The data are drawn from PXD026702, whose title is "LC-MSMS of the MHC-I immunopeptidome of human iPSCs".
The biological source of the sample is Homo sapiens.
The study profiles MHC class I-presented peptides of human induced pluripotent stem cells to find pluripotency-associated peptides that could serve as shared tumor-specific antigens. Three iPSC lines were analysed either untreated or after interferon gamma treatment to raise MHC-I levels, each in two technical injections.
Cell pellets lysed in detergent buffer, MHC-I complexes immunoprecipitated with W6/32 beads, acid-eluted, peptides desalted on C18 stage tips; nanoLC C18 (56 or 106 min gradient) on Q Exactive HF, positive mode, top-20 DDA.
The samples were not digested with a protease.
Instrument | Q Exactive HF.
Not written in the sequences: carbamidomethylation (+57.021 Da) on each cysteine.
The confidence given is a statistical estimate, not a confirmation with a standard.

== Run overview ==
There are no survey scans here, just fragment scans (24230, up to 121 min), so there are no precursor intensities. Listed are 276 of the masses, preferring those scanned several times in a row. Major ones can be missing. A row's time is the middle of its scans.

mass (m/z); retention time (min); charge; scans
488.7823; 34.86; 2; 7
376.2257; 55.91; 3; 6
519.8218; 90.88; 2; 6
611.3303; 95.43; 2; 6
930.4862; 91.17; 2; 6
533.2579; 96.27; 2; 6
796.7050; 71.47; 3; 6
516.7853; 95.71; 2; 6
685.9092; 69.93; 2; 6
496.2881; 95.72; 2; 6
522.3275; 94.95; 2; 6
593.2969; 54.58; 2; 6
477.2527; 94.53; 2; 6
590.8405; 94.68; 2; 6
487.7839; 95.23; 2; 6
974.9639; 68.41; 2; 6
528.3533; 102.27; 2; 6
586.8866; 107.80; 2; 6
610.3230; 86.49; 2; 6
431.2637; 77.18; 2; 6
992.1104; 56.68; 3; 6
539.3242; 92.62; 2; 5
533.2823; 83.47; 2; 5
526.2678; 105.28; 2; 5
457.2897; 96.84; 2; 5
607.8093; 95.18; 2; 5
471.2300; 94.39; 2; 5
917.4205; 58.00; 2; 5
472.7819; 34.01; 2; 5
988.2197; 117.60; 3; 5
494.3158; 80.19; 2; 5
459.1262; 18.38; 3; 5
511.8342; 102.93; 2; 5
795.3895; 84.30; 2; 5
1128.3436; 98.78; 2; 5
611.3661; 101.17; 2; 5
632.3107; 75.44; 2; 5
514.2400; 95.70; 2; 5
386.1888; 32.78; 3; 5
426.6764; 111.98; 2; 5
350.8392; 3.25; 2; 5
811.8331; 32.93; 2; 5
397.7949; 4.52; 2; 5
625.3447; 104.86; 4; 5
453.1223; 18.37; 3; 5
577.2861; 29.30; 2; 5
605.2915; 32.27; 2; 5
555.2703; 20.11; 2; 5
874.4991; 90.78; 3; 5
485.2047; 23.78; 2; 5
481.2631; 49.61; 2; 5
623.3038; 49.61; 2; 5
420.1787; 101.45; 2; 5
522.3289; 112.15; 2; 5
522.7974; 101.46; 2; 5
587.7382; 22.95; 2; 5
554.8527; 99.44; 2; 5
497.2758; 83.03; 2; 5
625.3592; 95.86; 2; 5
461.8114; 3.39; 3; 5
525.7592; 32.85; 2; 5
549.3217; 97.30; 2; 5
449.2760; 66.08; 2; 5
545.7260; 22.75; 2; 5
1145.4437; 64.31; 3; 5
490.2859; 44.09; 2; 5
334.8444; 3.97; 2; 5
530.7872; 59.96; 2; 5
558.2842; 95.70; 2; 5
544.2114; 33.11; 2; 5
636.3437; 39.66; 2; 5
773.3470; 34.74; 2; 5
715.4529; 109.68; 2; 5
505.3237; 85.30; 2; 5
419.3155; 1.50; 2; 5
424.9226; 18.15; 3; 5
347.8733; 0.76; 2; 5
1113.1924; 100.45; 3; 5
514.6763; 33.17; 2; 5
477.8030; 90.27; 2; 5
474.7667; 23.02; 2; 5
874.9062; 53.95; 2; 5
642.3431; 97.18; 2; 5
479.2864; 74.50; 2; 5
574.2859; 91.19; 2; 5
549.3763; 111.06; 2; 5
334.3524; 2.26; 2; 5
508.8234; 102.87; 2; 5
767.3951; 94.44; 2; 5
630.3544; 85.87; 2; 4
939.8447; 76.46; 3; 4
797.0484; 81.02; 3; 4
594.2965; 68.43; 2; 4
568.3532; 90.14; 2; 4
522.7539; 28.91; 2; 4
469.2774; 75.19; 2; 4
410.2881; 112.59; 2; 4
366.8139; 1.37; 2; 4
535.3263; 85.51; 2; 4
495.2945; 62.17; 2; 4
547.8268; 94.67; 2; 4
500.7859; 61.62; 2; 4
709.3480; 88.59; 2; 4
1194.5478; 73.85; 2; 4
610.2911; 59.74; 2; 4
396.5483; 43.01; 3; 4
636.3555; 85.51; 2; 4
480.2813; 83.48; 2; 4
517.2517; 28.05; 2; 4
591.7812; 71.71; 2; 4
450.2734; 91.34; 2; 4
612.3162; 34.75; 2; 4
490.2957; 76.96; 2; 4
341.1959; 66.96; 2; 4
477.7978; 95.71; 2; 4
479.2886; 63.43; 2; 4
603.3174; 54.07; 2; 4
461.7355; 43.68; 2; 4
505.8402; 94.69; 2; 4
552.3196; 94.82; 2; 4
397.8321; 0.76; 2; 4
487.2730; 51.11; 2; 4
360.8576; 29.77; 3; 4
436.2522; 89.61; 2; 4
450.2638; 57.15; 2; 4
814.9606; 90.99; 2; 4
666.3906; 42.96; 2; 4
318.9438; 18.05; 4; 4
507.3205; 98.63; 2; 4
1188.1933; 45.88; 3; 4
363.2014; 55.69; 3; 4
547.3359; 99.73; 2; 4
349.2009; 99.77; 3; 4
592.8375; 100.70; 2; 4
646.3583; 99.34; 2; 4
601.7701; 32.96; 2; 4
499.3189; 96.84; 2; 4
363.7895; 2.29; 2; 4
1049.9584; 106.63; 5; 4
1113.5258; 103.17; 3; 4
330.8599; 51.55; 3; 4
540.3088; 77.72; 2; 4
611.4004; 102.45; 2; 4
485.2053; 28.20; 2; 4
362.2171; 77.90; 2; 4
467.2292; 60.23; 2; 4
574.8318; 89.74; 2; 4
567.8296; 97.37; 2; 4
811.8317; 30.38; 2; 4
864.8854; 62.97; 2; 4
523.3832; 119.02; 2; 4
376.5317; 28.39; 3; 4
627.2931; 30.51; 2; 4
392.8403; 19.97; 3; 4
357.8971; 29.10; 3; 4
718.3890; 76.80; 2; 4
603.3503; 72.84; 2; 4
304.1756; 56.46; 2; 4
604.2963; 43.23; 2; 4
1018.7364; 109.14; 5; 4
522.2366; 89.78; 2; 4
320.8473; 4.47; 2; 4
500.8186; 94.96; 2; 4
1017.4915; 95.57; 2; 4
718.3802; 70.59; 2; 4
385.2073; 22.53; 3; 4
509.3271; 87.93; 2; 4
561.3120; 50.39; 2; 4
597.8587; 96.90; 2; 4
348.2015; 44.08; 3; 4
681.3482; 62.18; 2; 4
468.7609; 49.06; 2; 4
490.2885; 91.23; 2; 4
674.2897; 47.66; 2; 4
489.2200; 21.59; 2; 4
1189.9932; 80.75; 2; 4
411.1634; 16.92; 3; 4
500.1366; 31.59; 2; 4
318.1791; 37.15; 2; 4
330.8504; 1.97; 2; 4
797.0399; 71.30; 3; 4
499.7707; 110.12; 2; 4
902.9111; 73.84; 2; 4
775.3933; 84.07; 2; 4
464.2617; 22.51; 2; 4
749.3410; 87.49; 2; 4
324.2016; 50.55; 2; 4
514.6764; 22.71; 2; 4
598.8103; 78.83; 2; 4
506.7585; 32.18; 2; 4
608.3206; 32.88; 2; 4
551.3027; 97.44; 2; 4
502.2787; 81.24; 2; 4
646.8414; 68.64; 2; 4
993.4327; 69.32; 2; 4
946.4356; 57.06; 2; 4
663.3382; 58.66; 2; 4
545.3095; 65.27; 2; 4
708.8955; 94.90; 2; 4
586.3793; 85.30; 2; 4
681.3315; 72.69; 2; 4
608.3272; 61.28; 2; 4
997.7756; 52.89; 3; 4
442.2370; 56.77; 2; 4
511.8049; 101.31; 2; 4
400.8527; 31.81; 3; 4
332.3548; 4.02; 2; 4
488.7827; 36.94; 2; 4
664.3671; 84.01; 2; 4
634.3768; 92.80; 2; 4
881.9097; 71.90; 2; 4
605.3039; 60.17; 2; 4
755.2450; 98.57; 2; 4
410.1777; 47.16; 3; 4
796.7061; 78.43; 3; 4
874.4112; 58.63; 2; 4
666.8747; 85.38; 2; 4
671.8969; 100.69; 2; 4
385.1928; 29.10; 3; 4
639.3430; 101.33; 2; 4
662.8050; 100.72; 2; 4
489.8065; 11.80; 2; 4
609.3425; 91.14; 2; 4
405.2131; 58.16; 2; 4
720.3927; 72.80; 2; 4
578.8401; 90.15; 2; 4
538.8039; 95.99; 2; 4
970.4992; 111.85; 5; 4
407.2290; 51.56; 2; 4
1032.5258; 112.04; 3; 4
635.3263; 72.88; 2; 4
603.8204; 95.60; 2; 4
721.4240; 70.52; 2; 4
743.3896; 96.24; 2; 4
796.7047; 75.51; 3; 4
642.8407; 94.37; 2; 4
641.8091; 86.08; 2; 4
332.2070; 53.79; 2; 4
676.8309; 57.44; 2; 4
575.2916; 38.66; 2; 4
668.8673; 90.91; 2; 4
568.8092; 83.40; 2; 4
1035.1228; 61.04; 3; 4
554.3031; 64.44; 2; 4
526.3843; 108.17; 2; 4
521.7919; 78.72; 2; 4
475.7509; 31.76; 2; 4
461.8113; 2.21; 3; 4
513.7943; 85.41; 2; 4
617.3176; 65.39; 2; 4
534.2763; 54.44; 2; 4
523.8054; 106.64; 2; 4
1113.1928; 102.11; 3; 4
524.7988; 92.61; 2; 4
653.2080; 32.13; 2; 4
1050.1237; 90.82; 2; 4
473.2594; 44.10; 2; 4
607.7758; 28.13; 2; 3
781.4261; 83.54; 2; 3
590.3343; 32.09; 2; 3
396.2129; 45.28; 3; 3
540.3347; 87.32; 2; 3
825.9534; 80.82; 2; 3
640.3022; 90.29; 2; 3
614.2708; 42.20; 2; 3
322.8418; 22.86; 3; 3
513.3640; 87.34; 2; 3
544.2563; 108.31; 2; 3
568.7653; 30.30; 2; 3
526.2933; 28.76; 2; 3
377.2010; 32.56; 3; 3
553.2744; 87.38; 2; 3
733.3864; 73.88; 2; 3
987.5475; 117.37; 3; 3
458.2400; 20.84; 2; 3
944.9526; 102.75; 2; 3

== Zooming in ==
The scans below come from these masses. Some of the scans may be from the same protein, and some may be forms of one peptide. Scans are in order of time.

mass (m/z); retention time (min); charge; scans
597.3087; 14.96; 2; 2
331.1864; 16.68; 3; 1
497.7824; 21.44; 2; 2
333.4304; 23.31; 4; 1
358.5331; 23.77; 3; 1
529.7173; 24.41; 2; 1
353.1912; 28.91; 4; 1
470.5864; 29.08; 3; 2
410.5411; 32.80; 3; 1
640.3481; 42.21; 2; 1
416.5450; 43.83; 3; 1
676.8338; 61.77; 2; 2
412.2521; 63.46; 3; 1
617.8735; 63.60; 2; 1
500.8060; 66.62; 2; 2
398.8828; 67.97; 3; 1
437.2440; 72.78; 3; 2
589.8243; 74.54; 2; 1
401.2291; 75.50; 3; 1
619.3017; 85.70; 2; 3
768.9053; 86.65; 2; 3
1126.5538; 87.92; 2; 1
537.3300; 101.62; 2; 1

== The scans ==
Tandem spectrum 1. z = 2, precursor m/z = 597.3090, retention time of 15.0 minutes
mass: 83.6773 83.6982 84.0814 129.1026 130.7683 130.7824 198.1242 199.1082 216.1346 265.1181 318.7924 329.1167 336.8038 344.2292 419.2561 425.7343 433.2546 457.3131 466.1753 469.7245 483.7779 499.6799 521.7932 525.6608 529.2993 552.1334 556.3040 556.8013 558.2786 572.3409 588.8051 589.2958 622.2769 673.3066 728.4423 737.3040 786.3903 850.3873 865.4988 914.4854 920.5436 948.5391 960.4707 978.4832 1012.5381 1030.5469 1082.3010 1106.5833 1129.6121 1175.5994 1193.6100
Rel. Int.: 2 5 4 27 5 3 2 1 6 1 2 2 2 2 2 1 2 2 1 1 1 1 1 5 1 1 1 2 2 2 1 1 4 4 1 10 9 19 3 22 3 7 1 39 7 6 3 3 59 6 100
Putative IDs: {"SKKIDRHM[Oxidation]Y": "99%"}
Marked peaks:
imm K-NH3 84.08
b_2-H2O 198.12
b_2-NH3 199.11
b_2 216.13
y_2-CH4SO 265.12
y_2 329.12
b_3 344.23
b_7(2+) 433.25
b_4 457.31
y_3 466.18
y_4-CH4SO 558.28
b_5 572.34
y_4 622.28
y_5-CH4SO 673.31
b_6 728.44
y_5 737.30
y_6-CH4SO 786.39
y_6 850.39
b_7 865.50
y_7-CH4SO 914.49
b_8-CH4SO 948.54
y_7-H2O 960.47
y_7 978.48
b_8 1012.54
y_8 1106.58
p 1193.61

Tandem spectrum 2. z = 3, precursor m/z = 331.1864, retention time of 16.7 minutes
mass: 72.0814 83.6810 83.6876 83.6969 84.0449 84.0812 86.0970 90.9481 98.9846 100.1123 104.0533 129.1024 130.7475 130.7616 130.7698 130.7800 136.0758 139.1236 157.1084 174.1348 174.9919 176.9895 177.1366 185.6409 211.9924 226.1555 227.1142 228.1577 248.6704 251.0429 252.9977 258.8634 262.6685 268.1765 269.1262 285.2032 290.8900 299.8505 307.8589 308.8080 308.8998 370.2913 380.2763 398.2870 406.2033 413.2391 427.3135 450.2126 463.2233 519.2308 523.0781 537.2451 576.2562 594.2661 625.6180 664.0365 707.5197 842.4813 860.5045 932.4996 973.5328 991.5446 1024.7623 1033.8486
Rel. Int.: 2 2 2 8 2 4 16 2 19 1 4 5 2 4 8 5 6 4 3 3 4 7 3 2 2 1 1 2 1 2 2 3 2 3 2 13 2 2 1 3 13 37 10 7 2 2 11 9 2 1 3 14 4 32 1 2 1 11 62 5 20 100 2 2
Putative IDs: {"RKIGSSRGM": "99%"}
Marked peaks:
imm K-NH3 84.08
imm L/I 86.10
imm M 104.05
b_4(2+) 228.16
b_5-H2O(2+) 262.67
b_2-NH3 268.18
y_5(2+) 269.13
b_2 285.20
a_3 370.29
b_3-H2O 380.28
b_3 398.29
b_8-NH3(2+) 413.24
y_4 450.21
y_5-H2O 519.23
y_5 537.25
y_6-H2O 576.26
y_6 594.27
p 991.54

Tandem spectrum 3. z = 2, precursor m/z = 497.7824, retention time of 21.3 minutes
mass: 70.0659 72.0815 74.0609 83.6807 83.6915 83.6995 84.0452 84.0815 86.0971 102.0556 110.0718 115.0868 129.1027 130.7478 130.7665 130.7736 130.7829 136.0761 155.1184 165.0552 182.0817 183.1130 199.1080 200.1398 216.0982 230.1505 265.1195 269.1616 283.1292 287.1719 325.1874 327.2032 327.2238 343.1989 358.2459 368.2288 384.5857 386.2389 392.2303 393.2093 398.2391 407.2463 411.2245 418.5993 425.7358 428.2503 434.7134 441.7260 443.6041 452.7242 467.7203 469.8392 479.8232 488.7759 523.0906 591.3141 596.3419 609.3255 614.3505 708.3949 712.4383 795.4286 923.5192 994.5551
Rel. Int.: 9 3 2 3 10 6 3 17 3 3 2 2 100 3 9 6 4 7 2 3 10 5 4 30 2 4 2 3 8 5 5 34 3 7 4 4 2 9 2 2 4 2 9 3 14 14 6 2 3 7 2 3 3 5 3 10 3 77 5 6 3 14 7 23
Putative IDs: {"AKSVPTKTY": "99%"}
Marked peaks:
imm P 70.07
imm V 72.08
imm T 74.06
imm K-NH3 84.08
imm Y 136.08
y_1 182.08
b_2-NH3 183.11
int. PT 199.11
b_2 200.14
int. TK 230.15
y_2-H2O 265.12
b_3-H2O 269.16
y_2 283.13
b_3 287.17
int. PTK 327.20
a_4 358.25
b_4-H2O 368.23
b_4 386.24
b_8-H2O(2+) 398.24
b_8(2+) 407.25
y_3 411.22
int. PTKT 428.25
p-H2O(2+) 488.78
y_5-H2O 591.31
y_5 609.33
y_6 708.39
b_7 712.44
y_7 795.43
y_8 923.52
p 994.56

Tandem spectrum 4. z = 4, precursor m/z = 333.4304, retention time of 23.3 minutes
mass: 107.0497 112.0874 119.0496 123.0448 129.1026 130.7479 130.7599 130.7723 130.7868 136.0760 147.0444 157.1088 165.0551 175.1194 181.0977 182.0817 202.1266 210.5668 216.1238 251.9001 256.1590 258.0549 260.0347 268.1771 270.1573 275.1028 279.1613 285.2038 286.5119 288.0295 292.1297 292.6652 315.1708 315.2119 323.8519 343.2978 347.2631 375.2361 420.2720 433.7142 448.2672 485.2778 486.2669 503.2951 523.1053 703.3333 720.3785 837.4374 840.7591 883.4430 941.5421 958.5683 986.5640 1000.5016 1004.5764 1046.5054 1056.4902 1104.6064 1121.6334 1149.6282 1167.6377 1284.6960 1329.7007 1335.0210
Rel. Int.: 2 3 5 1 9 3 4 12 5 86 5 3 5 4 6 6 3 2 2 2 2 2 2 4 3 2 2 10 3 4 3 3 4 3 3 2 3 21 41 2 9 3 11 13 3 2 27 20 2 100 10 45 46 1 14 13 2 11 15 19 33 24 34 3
Putative IDs: {"RKYPRREYY": "99%"}
Marked peaks:
imm R-NH3 112.09
imm Y 136.08
y_1 182.08
b_3-NH3(2+) 216.12
b_2-NH3 268.18
b_2 285.20
b_6(3+) 286.51
a_3 420.27
y_6-NH3(2+) 433.71
b_3 448.27
b_7-NH3(2+) 485.28
y_6 883.44
a_7 958.57
b_7 986.56
y_7 1046.51
a_8 1121.63
b_8 1149.63

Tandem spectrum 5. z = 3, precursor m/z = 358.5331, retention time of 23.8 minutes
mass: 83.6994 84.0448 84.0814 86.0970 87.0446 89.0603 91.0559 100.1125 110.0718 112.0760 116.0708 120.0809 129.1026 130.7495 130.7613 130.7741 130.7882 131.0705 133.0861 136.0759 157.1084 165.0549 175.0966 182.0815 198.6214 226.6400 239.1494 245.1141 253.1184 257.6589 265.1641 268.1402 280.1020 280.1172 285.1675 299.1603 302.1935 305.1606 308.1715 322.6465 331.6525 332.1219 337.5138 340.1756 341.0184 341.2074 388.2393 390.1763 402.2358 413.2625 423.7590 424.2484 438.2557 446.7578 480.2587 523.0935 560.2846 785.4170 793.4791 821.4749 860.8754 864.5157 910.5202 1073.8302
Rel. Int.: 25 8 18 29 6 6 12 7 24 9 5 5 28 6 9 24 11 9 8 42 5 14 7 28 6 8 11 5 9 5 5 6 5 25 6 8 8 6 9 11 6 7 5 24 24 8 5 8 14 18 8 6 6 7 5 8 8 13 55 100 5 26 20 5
Putative IDs: {"RQKTGLHAY": "99%"}
Marked peaks:
imm Q-NH3 84.04
imm K-NH3 84.08
imm L/I 86.10
imm H 110.07
imm Y 136.08
y_1 182.08
b_3-NH3(2+) 198.62
y_2 253.12
b_4(2+) 257.66
b_2-NH3 268.14
b_2 285.17
int. GLH 308.17
y_3 390.18
b_7-H2O(2+) 402.24
b_3 413.26
b_8(2+) 446.76
y_5 560.28
a_7 793.48
b_7 821.47

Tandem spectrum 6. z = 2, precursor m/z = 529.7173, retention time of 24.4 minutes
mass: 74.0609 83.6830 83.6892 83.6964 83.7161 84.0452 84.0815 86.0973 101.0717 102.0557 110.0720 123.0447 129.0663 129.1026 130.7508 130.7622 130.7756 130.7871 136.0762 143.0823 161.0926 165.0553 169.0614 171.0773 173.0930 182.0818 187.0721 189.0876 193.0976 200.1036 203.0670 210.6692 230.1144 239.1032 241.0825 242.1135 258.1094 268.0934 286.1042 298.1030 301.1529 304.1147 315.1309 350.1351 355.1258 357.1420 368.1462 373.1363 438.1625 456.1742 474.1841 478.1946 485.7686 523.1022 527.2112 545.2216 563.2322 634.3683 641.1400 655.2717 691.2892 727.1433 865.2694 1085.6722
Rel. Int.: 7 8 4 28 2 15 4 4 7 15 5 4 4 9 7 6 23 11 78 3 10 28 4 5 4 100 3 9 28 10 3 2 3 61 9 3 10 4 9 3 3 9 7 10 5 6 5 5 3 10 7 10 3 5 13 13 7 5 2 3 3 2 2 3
Putative IDs: {"TSDSTAQEGY": "99%"}
Marked peaks:
a_1 74.06
imm E-H2O 84.05
imm Q 101.07
imm E 102.06
imm Y 136.08
a_2 161.09
int. EG-H2O 169.06
b_2-H2O 171.08
int. TA 173.09
y_1 182.08
int. EG 187.07
b_2 189.09
int. AQ 200.10
int. SD 203.07
int. QE-CO 230.11
y_2 239.10
int. QE 258.11
b_3-H2O 286.10
int. TAQ 301.15
b_3 304.11
int. QEG 315.13
y_3-H2O 350.14
y_3 368.15
b_4-H2O 373.14
b_5-H2O 474.18
y_4-H2O 478.19
b_6-H2O 545.22
b_6 563.23
b_7 691.29

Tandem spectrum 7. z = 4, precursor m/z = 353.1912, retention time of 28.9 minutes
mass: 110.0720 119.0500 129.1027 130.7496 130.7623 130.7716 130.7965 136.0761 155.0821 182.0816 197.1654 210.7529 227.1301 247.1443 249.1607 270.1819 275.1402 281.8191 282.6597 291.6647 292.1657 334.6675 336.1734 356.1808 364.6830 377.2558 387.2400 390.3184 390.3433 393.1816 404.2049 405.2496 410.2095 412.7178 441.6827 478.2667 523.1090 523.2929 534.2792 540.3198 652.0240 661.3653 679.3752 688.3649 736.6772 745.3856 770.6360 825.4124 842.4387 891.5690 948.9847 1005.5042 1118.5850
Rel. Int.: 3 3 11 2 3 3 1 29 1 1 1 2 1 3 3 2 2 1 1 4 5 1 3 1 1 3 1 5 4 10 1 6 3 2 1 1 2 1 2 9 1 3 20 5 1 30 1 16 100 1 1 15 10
Putative IDs: {"YKIYPGHGRRY": "99%"}
Marked peaks:
imm H 110.07
imm Y 136.08
int. PG 155.08
y_1 182.08
b_2-NH3 275.14
b_2 292.17
y_5-NH3(2+) 336.17
y_6-NH3(2+) 364.68
a_3 377.26
b_3-H2O 387.24
b_3 405.25
y_4-NH3 534.28
int. PGHGRR 661.37
y_5 688.36
y_6 745.39
y_7-NH3 825.41
y_7 842.44
y_8 1005.50
y_9 1118.59

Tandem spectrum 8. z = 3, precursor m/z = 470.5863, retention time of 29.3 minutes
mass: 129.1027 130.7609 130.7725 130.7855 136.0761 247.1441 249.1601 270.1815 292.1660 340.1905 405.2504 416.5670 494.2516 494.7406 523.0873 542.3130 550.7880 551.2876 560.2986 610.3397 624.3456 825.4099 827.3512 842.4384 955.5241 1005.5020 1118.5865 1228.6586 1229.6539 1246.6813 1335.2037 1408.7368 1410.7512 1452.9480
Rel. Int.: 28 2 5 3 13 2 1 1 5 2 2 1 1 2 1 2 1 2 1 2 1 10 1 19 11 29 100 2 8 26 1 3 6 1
Same neutral mass as scan 7, in a different charge state and at about the same time. Recurring here: scan 7's b_2, b_3, y_7, y_8 and y_9.
Putative IDs: {"YKIYPGHGRRY": "99%"}
Marked peaks:
imm Y 136.08
b_2 292.17
b_3 405.25
y_8-NH3(2+) 494.74
b_4-NH3 551.29
y_7-NH3 825.41
y_7 842.44
y_8 1005.50
y_9 1118.59
y_10-NH3 1229.65
y_10 1246.68

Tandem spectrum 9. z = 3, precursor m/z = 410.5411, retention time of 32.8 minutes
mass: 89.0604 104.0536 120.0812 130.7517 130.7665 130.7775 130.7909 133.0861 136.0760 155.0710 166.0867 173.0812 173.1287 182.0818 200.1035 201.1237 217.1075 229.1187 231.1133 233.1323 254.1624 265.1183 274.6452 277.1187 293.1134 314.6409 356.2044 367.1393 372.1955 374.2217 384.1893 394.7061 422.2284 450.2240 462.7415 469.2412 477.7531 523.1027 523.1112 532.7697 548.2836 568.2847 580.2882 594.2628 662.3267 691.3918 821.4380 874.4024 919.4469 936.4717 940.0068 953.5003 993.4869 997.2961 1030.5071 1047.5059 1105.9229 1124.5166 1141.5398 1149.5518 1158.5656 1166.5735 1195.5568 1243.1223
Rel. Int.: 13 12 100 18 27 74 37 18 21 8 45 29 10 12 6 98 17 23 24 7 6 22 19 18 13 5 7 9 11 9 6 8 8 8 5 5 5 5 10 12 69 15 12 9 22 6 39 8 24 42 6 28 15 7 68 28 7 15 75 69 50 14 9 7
Putative IDs: {"AQRPDNPREF": "99%"}
Marked peaks:
imm F 120.08
y_1 166.09
b_2 200.10
y_4(2+) 274.65
y_2-H2O 277.12
b_3 356.20
b_9(2+) 532.77
y_4 548.28
b_5 568.28
int. PDNPR 580.29
y_5 662.33
y_7 874.40
y_8 1030.51
b_9-NH3 1047.51
y_9-NH3 1141.54
y_9 1158.57

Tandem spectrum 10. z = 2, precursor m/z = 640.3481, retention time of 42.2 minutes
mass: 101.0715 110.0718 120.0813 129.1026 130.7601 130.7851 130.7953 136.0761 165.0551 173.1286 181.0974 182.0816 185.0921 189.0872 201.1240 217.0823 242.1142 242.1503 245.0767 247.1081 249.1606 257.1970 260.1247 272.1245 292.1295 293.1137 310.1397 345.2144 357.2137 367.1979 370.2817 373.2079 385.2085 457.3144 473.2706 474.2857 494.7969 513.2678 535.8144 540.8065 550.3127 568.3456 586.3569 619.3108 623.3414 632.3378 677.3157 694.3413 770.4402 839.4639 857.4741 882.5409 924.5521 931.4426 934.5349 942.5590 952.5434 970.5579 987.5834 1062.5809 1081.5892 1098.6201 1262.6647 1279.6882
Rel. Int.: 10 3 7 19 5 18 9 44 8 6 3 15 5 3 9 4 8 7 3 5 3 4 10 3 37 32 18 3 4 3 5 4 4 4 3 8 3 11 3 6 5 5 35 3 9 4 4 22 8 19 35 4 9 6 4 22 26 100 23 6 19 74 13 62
Putative IDs: {"KKLSEPSSLQY": "99%"}
Marked peaks:
imm Q 101.07
imm Y 136.08
int. LS-CO 173.13
y_1 182.08
int. PS 185.09
int. SE-CO 189.09
int. LS 201.12
int. SE 217.08
int. LQ 242.15
b_2 257.20
int. PSS 272.12
y_2-H2O 292.13
y_2-NH3 293.11
y_2 310.14
b_3 370.28
int. PSSL 385.21
b_4 457.31
int. PSSLQ 513.27
b_10-H2O(2+) 540.81
b_5-H2O 568.35
b_5 586.36
y_6-NH3 677.32
y_6 694.34
b_7 770.44
b_8-H2O 839.46
b_8 857.47
a_9 942.56
b_9-H2O 952.54
b_9 970.56
b_10-NH3 1081.59
b_10 1098.62
p 1279.69

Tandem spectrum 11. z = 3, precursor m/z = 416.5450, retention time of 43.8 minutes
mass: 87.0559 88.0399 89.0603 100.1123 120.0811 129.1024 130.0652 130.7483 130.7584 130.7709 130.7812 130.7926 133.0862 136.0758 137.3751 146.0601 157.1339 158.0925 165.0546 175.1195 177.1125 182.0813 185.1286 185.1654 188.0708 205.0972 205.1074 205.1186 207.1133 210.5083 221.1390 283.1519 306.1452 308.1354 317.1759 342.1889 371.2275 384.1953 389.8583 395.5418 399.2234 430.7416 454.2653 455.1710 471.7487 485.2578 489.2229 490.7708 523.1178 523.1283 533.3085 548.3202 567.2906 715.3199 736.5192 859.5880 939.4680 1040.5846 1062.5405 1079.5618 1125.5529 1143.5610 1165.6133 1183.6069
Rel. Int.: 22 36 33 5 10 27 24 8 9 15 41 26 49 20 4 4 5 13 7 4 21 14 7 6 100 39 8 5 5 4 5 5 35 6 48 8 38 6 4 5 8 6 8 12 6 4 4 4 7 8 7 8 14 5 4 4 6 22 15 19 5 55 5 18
Putative IDs: {"NARM[Oxidation]PEKVTW": "99%"}
Marked peaks:
a_1 87.06
a_2 158.09
y_1 205.10
y_2 306.15
b_3 342.19
b_8(2+) 471.75
b_4 489.22
y_4 533.31
y_9(2+) 567.29
b_6 715.32
y_8 1062.54

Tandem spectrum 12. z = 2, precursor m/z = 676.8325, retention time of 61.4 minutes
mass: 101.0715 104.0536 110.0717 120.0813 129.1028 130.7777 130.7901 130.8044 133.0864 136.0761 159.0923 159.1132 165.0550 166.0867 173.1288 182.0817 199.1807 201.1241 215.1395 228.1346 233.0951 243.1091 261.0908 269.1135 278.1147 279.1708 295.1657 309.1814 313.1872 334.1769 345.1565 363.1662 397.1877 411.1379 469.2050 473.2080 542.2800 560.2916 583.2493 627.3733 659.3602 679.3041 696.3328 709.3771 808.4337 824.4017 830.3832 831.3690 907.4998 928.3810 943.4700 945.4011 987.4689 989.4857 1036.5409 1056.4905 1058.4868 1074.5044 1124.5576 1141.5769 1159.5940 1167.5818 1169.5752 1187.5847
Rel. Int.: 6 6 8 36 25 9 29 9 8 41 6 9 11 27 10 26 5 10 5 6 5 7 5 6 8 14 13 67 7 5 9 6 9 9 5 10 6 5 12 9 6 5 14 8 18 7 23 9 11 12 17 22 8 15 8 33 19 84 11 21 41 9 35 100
Putative IDs: {"KKWHEDYSLF": "99%"}
Marked peaks:
imm H 110.07
imm F 120.08
imm Y 136.08
imm W 159.09
y_1 166.09
y_2 279.17
b_5 709.38
b_6 824.40
b_7 987.47
b_8-H2O 1056.49
b_8 1074.50
a_9 1159.59
b_9-H2O 1169.58
b_9 1187.58

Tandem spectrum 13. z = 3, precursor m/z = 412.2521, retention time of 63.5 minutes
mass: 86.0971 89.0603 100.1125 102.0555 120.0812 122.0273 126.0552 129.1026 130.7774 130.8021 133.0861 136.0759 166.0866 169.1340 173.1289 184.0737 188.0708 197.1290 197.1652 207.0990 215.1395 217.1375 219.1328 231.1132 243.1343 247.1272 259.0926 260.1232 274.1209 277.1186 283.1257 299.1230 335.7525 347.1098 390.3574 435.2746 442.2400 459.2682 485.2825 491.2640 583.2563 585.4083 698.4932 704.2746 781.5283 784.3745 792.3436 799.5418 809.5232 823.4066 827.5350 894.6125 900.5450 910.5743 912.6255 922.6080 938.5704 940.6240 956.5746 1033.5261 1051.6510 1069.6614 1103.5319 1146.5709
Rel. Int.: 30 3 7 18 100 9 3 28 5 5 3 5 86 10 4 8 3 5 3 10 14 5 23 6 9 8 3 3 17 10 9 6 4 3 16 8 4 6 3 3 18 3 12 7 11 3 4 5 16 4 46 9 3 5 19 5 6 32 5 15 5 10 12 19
Putative IDs: {"KKKTVIEIEF": "99%"}
Marked peaks:
imm L/I 86.10
imm E 102.06
imm F 120.08
b_2(2+) 129.10
y_1 166.09
int. IE-CO 215.14
int. IE 243.13
y_2-H2O 277.12
b_5 585.41
b_6 698.49
a_7 799.54
b_7-H2O 809.52
b_7 827.54
a_8 912.63
b_8-H2O 922.61
b_8 940.62
b_9-H2O 1051.65
b_9 1069.66

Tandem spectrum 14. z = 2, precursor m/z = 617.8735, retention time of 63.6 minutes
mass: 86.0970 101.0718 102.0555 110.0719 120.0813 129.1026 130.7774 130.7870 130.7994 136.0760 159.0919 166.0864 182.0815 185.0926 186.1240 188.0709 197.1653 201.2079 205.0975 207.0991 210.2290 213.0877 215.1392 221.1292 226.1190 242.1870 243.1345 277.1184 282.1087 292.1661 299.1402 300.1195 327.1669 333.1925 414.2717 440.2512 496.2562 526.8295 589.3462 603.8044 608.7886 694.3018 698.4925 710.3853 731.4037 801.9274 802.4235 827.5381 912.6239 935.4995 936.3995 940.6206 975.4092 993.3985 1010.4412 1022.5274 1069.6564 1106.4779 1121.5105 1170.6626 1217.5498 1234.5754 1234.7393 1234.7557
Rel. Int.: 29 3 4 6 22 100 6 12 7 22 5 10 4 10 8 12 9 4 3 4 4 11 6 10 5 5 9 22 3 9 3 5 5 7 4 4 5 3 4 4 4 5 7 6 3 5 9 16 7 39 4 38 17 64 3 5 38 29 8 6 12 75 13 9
The same neutral mass as scan 13, at another charge and at about the same time. Shared peaks include that scan's b_6, b_7, b_8, b_9 and y_1.
Putative IDs: {"KKKTVIEIEF": "90%"}
Marked peaks:
imm L/I 86.10
imm E 102.06
imm F 120.08
y_1 166.09
y_2-H2O 277.12
b_7(2+) 414.27
b_6 698.49
y_6-H2O 731.40
b_7 827.54
a_8 912.62
b_8 940.62
b_9 1069.66
p 1234.74
Probable second peptide in the scan: DPSPQTIYKW/2 at m/z 617.81, with y_1 205.10, b_2 213.09, b_3 300.12, y_2 333.19, y_3 496.26, y_5 710.39, y_7 935.50, y_8 1022.53

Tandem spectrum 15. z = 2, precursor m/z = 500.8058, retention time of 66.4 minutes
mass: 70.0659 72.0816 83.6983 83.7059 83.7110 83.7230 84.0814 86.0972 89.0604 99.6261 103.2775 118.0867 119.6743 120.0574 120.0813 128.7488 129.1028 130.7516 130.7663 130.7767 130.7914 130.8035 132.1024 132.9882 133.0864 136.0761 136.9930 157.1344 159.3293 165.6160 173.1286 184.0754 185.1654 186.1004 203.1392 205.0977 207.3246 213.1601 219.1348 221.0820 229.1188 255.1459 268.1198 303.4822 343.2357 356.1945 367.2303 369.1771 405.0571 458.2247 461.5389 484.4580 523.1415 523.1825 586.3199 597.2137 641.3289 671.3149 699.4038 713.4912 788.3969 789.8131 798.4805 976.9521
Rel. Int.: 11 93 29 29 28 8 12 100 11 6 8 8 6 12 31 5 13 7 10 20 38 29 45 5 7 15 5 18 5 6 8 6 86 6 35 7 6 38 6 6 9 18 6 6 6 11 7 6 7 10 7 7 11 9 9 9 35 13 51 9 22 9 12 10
Putative IDs: {"KLTENLVAL": "80%", "another sequence or form": "20%"}
Marked peaks:
imm V 72.08
imm K-NH3 84.08
imm L/I 86.10
y_1 132.10
y_2 203.14
b_3 343.24
int. LTEN 458.22
b_5 586.32
b_6 699.40
b_7 798.48

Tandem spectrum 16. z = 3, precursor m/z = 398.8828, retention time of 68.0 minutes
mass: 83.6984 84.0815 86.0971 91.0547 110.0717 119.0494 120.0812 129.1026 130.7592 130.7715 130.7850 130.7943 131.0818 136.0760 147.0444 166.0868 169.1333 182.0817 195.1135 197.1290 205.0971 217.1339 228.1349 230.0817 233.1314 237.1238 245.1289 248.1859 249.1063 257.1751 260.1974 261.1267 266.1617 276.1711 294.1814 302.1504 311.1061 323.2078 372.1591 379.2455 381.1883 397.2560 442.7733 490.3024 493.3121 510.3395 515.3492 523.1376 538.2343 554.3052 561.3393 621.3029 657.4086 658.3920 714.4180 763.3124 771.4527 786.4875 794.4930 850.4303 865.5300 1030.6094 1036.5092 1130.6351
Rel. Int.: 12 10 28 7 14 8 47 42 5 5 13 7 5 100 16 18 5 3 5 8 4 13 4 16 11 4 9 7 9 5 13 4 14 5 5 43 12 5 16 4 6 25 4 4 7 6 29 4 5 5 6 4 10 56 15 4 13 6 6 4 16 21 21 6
Putative IDs: {"YM[Oxidation]INFIHKL": "99%"}
Marked peaks:
imm K-NH3 84.08
imm L/I 86.10
imm H 110.07
imm F 120.08
imm Y 136.08
y_2 260.20
b_2 311.11
y_3-H2O 379.25
y_3 397.26
y_7(2+) 442.77
y_4-NH3 493.31
y_4 510.34
b_4 538.23
b_5-CH4SO 621.30
y_5 657.41
y_6 771.45

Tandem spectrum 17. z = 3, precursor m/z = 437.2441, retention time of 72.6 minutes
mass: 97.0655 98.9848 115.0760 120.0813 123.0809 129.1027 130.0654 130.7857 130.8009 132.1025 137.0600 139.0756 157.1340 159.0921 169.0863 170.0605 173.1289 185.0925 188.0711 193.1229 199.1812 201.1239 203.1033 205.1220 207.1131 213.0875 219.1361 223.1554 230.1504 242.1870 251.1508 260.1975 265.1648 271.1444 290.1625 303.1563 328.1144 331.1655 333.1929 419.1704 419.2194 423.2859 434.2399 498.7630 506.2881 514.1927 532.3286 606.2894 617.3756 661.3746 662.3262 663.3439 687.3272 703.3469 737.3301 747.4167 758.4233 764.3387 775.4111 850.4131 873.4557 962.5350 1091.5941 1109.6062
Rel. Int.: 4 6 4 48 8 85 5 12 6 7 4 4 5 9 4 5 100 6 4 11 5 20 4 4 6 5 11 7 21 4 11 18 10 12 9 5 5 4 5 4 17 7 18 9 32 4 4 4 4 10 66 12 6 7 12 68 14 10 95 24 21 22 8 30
Putative IDs: {"SLFSDKQMIKL": "90%"}
Marked peaks:
imm F 120.08
y_1 132.10
a_2 173.13
b_2 201.12
y_2-H2O 242.19
y_2 260.20
b_6-NH3(2+) 331.17
y_8 962.54
y_9-H2O 1091.59
y_9 1109.61

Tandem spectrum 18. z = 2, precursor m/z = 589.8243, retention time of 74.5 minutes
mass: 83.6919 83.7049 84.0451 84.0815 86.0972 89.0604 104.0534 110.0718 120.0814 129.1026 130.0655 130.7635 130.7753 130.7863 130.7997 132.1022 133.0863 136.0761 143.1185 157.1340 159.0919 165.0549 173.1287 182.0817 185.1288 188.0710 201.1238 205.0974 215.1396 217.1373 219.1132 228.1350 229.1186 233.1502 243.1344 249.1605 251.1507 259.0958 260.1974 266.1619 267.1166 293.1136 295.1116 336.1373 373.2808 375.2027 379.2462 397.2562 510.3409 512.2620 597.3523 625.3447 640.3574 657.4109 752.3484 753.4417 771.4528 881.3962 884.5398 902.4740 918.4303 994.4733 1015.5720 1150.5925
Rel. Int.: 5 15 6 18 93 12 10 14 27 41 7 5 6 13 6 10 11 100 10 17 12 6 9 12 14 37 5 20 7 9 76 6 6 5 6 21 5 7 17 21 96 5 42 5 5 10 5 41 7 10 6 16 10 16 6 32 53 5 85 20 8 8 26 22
Against scan 16, this peptide measures about 15.99 Da lighter. Shared peaks include that scan's y_2, y_3, y_4, y_5 and y_6. Shifted by that mass: that scan's b_2 to 295.11.
Putative IDs: {"YMINFIHKL": "99%"}
Marked peaks:
imm K-NH3 84.08
imm L/I 86.10
imm M 104.05
imm H 110.07
imm F 120.08
y_1 132.10
imm Y 136.08
int. IN 228.14
int. IH 251.15
y_2 260.20
int. HK 266.16
a_2 267.12
b_2 295.11
int. INF 375.20
y_3-H2O 379.25
y_3 397.26
y_4 510.34
int. NFIH 512.26
y_5 657.41
y_6 771.45
y_7 884.54
y_8 1015.57

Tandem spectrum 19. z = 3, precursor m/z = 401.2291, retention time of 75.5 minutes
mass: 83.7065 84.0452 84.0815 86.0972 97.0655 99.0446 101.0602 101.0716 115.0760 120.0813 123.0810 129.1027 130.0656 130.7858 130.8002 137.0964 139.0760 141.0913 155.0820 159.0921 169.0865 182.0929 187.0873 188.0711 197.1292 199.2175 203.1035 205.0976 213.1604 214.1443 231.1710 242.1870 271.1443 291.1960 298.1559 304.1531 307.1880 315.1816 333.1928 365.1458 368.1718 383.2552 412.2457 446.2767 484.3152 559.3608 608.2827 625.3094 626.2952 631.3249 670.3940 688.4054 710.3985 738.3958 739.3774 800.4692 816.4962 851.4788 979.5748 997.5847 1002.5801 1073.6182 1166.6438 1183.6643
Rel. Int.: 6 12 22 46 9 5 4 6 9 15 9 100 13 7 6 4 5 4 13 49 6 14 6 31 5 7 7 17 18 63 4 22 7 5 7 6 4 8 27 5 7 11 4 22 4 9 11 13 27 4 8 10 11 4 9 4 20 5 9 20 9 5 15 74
Putative IDs: {"QAWKEILKW": "99%"}
Marked peaks:
imm E-H2O 84.05
imm K-NH3 84.08
imm L/I 86.10
a_1 101.07
imm W 159.09
b_2-H2O 182.09
y_1-H2O 187.09
y_1 205.10
y_2-H2O 315.18
y_2 333.19
b_3-H2O 368.17
y_3 446.28
int. KEIL 484.32
y_4 559.36
b_5-H2O 625.31
b_5-NH3 626.30
y_5-H2O 670.39
y_5 688.41
b_6-H2O 738.40
b_6-NH3 739.38
y_6 816.50
b_7-H2O 851.48
b_8-H2O 979.57
b_8 997.58
y_7 1002.58
y_8 1073.62

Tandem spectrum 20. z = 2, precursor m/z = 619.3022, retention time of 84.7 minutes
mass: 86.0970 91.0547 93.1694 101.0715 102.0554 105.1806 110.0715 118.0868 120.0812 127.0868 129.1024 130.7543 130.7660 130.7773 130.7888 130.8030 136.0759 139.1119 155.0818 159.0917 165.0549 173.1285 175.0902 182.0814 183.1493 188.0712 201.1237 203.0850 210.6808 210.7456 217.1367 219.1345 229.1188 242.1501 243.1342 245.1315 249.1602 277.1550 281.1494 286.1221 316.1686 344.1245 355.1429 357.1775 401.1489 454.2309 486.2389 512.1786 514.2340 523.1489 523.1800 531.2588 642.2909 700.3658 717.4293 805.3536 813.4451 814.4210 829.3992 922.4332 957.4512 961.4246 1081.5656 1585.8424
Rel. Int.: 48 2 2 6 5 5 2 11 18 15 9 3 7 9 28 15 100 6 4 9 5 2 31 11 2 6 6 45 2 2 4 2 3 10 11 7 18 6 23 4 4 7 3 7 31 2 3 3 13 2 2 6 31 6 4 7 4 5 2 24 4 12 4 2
Putative IDs: {"AMLPGMDLQYV": "99%"}
Marked peaks:
imm L/I 86.10
imm Q 101.07
y_1 118.09
int. PG-CO 127.09
imm Y 136.08
int. PG 155.08
a_2 175.09
int. DL-CO 201.12
b_2 203.09
int. ML-CO 217.14
int. DL 229.12
int. LQ 242.15
int. ML 245.13
y_2 281.15
int. PGM 286.12
b_3 316.17
int. DLQ 357.18
int. PGMD 401.15
int. PGMDL 514.23
int. PGMDLQ 642.29
b_8 829.40
y_8 922.43
b_9 957.45

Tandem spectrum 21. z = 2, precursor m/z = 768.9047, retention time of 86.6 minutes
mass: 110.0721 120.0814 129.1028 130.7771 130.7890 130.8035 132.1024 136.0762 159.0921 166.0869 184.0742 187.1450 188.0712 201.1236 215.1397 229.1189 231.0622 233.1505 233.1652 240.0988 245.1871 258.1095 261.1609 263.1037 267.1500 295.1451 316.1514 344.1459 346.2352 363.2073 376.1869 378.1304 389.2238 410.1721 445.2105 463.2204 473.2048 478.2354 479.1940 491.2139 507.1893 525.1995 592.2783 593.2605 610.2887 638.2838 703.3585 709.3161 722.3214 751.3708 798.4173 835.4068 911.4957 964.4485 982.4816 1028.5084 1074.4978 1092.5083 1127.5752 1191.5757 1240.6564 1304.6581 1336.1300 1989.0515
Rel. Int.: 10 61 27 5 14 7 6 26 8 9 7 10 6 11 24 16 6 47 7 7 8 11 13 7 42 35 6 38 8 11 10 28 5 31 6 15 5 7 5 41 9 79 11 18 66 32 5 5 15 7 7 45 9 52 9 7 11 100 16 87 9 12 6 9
Putative IDs: {"KM[Oxidation]ISMDIEQVITL": "85%", "KMISM[Oxidation]DIEQVITL": "15%"}
The doubt is over which residue is modified.
Marked peaks for the first candidate:
y_1 132.10
y_2-H2O 215.14
y_2 233.15
y_3 346.24
b_3 389.22
b_12(2+) 703.36
b_6 722.32
b_7 835.41
b_8 964.45
b_9-CH4SO 1028.51
b_9-H2O 1074.50
b_9 1092.51
b_10-CH4SO 1127.58
b_10 1191.58
b_11-CH4SO 1240.66
b_11 1304.66

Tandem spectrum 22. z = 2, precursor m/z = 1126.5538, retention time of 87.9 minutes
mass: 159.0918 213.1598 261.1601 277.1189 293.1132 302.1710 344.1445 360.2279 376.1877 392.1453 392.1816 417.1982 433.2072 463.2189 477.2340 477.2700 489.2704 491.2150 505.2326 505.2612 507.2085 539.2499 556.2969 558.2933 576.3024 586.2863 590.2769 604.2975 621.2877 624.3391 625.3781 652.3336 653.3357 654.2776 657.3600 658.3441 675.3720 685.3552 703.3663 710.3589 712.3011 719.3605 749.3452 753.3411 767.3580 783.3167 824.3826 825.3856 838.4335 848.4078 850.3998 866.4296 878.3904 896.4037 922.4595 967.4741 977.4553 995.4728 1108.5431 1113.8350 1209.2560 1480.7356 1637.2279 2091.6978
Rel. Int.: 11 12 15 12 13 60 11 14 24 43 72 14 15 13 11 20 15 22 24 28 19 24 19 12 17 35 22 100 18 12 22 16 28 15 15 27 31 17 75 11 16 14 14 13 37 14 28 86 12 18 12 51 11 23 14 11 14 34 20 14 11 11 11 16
Putative IDs: no confident match

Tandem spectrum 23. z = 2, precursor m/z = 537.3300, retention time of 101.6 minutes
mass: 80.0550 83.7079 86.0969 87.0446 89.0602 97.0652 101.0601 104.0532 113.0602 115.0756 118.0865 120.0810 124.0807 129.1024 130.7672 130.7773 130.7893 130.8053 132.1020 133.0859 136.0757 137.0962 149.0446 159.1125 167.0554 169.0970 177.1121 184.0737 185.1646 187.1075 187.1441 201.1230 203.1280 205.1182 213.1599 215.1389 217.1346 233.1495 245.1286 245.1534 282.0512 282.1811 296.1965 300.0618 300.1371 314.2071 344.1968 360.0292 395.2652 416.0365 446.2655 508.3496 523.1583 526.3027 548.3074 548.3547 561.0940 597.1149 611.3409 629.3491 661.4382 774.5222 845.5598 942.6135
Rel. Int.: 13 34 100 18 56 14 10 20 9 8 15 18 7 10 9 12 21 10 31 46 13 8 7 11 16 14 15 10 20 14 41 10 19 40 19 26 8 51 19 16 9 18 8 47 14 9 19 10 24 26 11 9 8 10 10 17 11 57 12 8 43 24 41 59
Putative IDs: {"MPAILLLRF": "99%"}
Marked peaks:
imm L/I 86.10
imm M 104.05
imm F 120.08
int. PAI 282.18
b_3 300.14
int. PAIL 395.27
int. PAILL 508.35
b_5 526.30
y_4 548.35
y_5 661.44
y_6 774.52
y_7 845.56
y_8 942.61

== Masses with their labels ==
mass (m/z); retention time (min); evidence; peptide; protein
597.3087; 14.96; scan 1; SKKIDRHM[Oxidation]Y; RPL19
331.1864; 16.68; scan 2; RKIGSSRGM; MCM4
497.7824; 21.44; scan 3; AKSVPTKTY; CDK18 (or a close relative)
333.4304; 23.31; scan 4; RKYPRREYY; SUCLA2
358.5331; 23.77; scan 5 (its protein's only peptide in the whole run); RQKTGLHAY; HELB (rests on one peptide)
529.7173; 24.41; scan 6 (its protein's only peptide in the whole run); TSDSTAQEGY; SEMA6A (rests on one peptide)
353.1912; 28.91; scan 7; YKIYPGHGRRY; RPL24
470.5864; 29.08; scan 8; YKIYPGHGRRY; RPL24
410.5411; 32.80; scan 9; AQRPDNPREF; DBN1
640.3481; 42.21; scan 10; KKLSEPSSLQY; HMGCR
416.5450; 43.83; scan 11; NARM[Oxidation]PEKVTW; RPL19
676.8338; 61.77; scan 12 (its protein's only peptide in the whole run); KKWHEDYSLF; USP28 (rests on one peptide)
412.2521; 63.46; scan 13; KKKTVIEIEF; WDR45B
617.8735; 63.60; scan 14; KKKTVIEIEF; WDR45B
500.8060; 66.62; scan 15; KLTENLVAL (uncertain); CDK18 (or a close relative), if the peptide is right
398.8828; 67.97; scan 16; YM[Oxidation]INFIHKL; TEAD4 (or a close relative)
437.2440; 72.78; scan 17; SLFSDKQMIKL; MCM4
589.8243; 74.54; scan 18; YMINFIHKL; TEAD4 (or a close relative)
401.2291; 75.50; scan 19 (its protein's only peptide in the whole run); QAWKEILKW; HCCS (rests on one peptide)
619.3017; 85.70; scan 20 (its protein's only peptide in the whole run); AMLPGMDLQYV; POMGNT2 (rests on one peptide)
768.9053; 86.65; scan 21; KM[Oxidation]ISMDIEQVITL (site uncertain); HMGCR
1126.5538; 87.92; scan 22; unknown; -
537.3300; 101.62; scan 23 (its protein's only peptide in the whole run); MPAILLLRF; HSD17B7 (rests on one peptide)

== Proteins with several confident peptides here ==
- Scans 1 and 11: 2 peptides of Large ribosomal subunit protein eL19 (RPL19, P84098). These scans cover residues 86-95 and 112-120 of its 196 residues.
- Scans 2 and 17: 2 peptides of DNA replication licensing factor MCM4 (MCM4, P33991). These scans cover residues 344-354 and 718-726 of its 863 residues.
- Scans 10 and 21: 2 peptides of 3-hydroxy-3-methylglutaryl-coenzyme A reductase (HMGCR, P04035). These scans cover residues 314-326 and 501-511 of its 888 residues.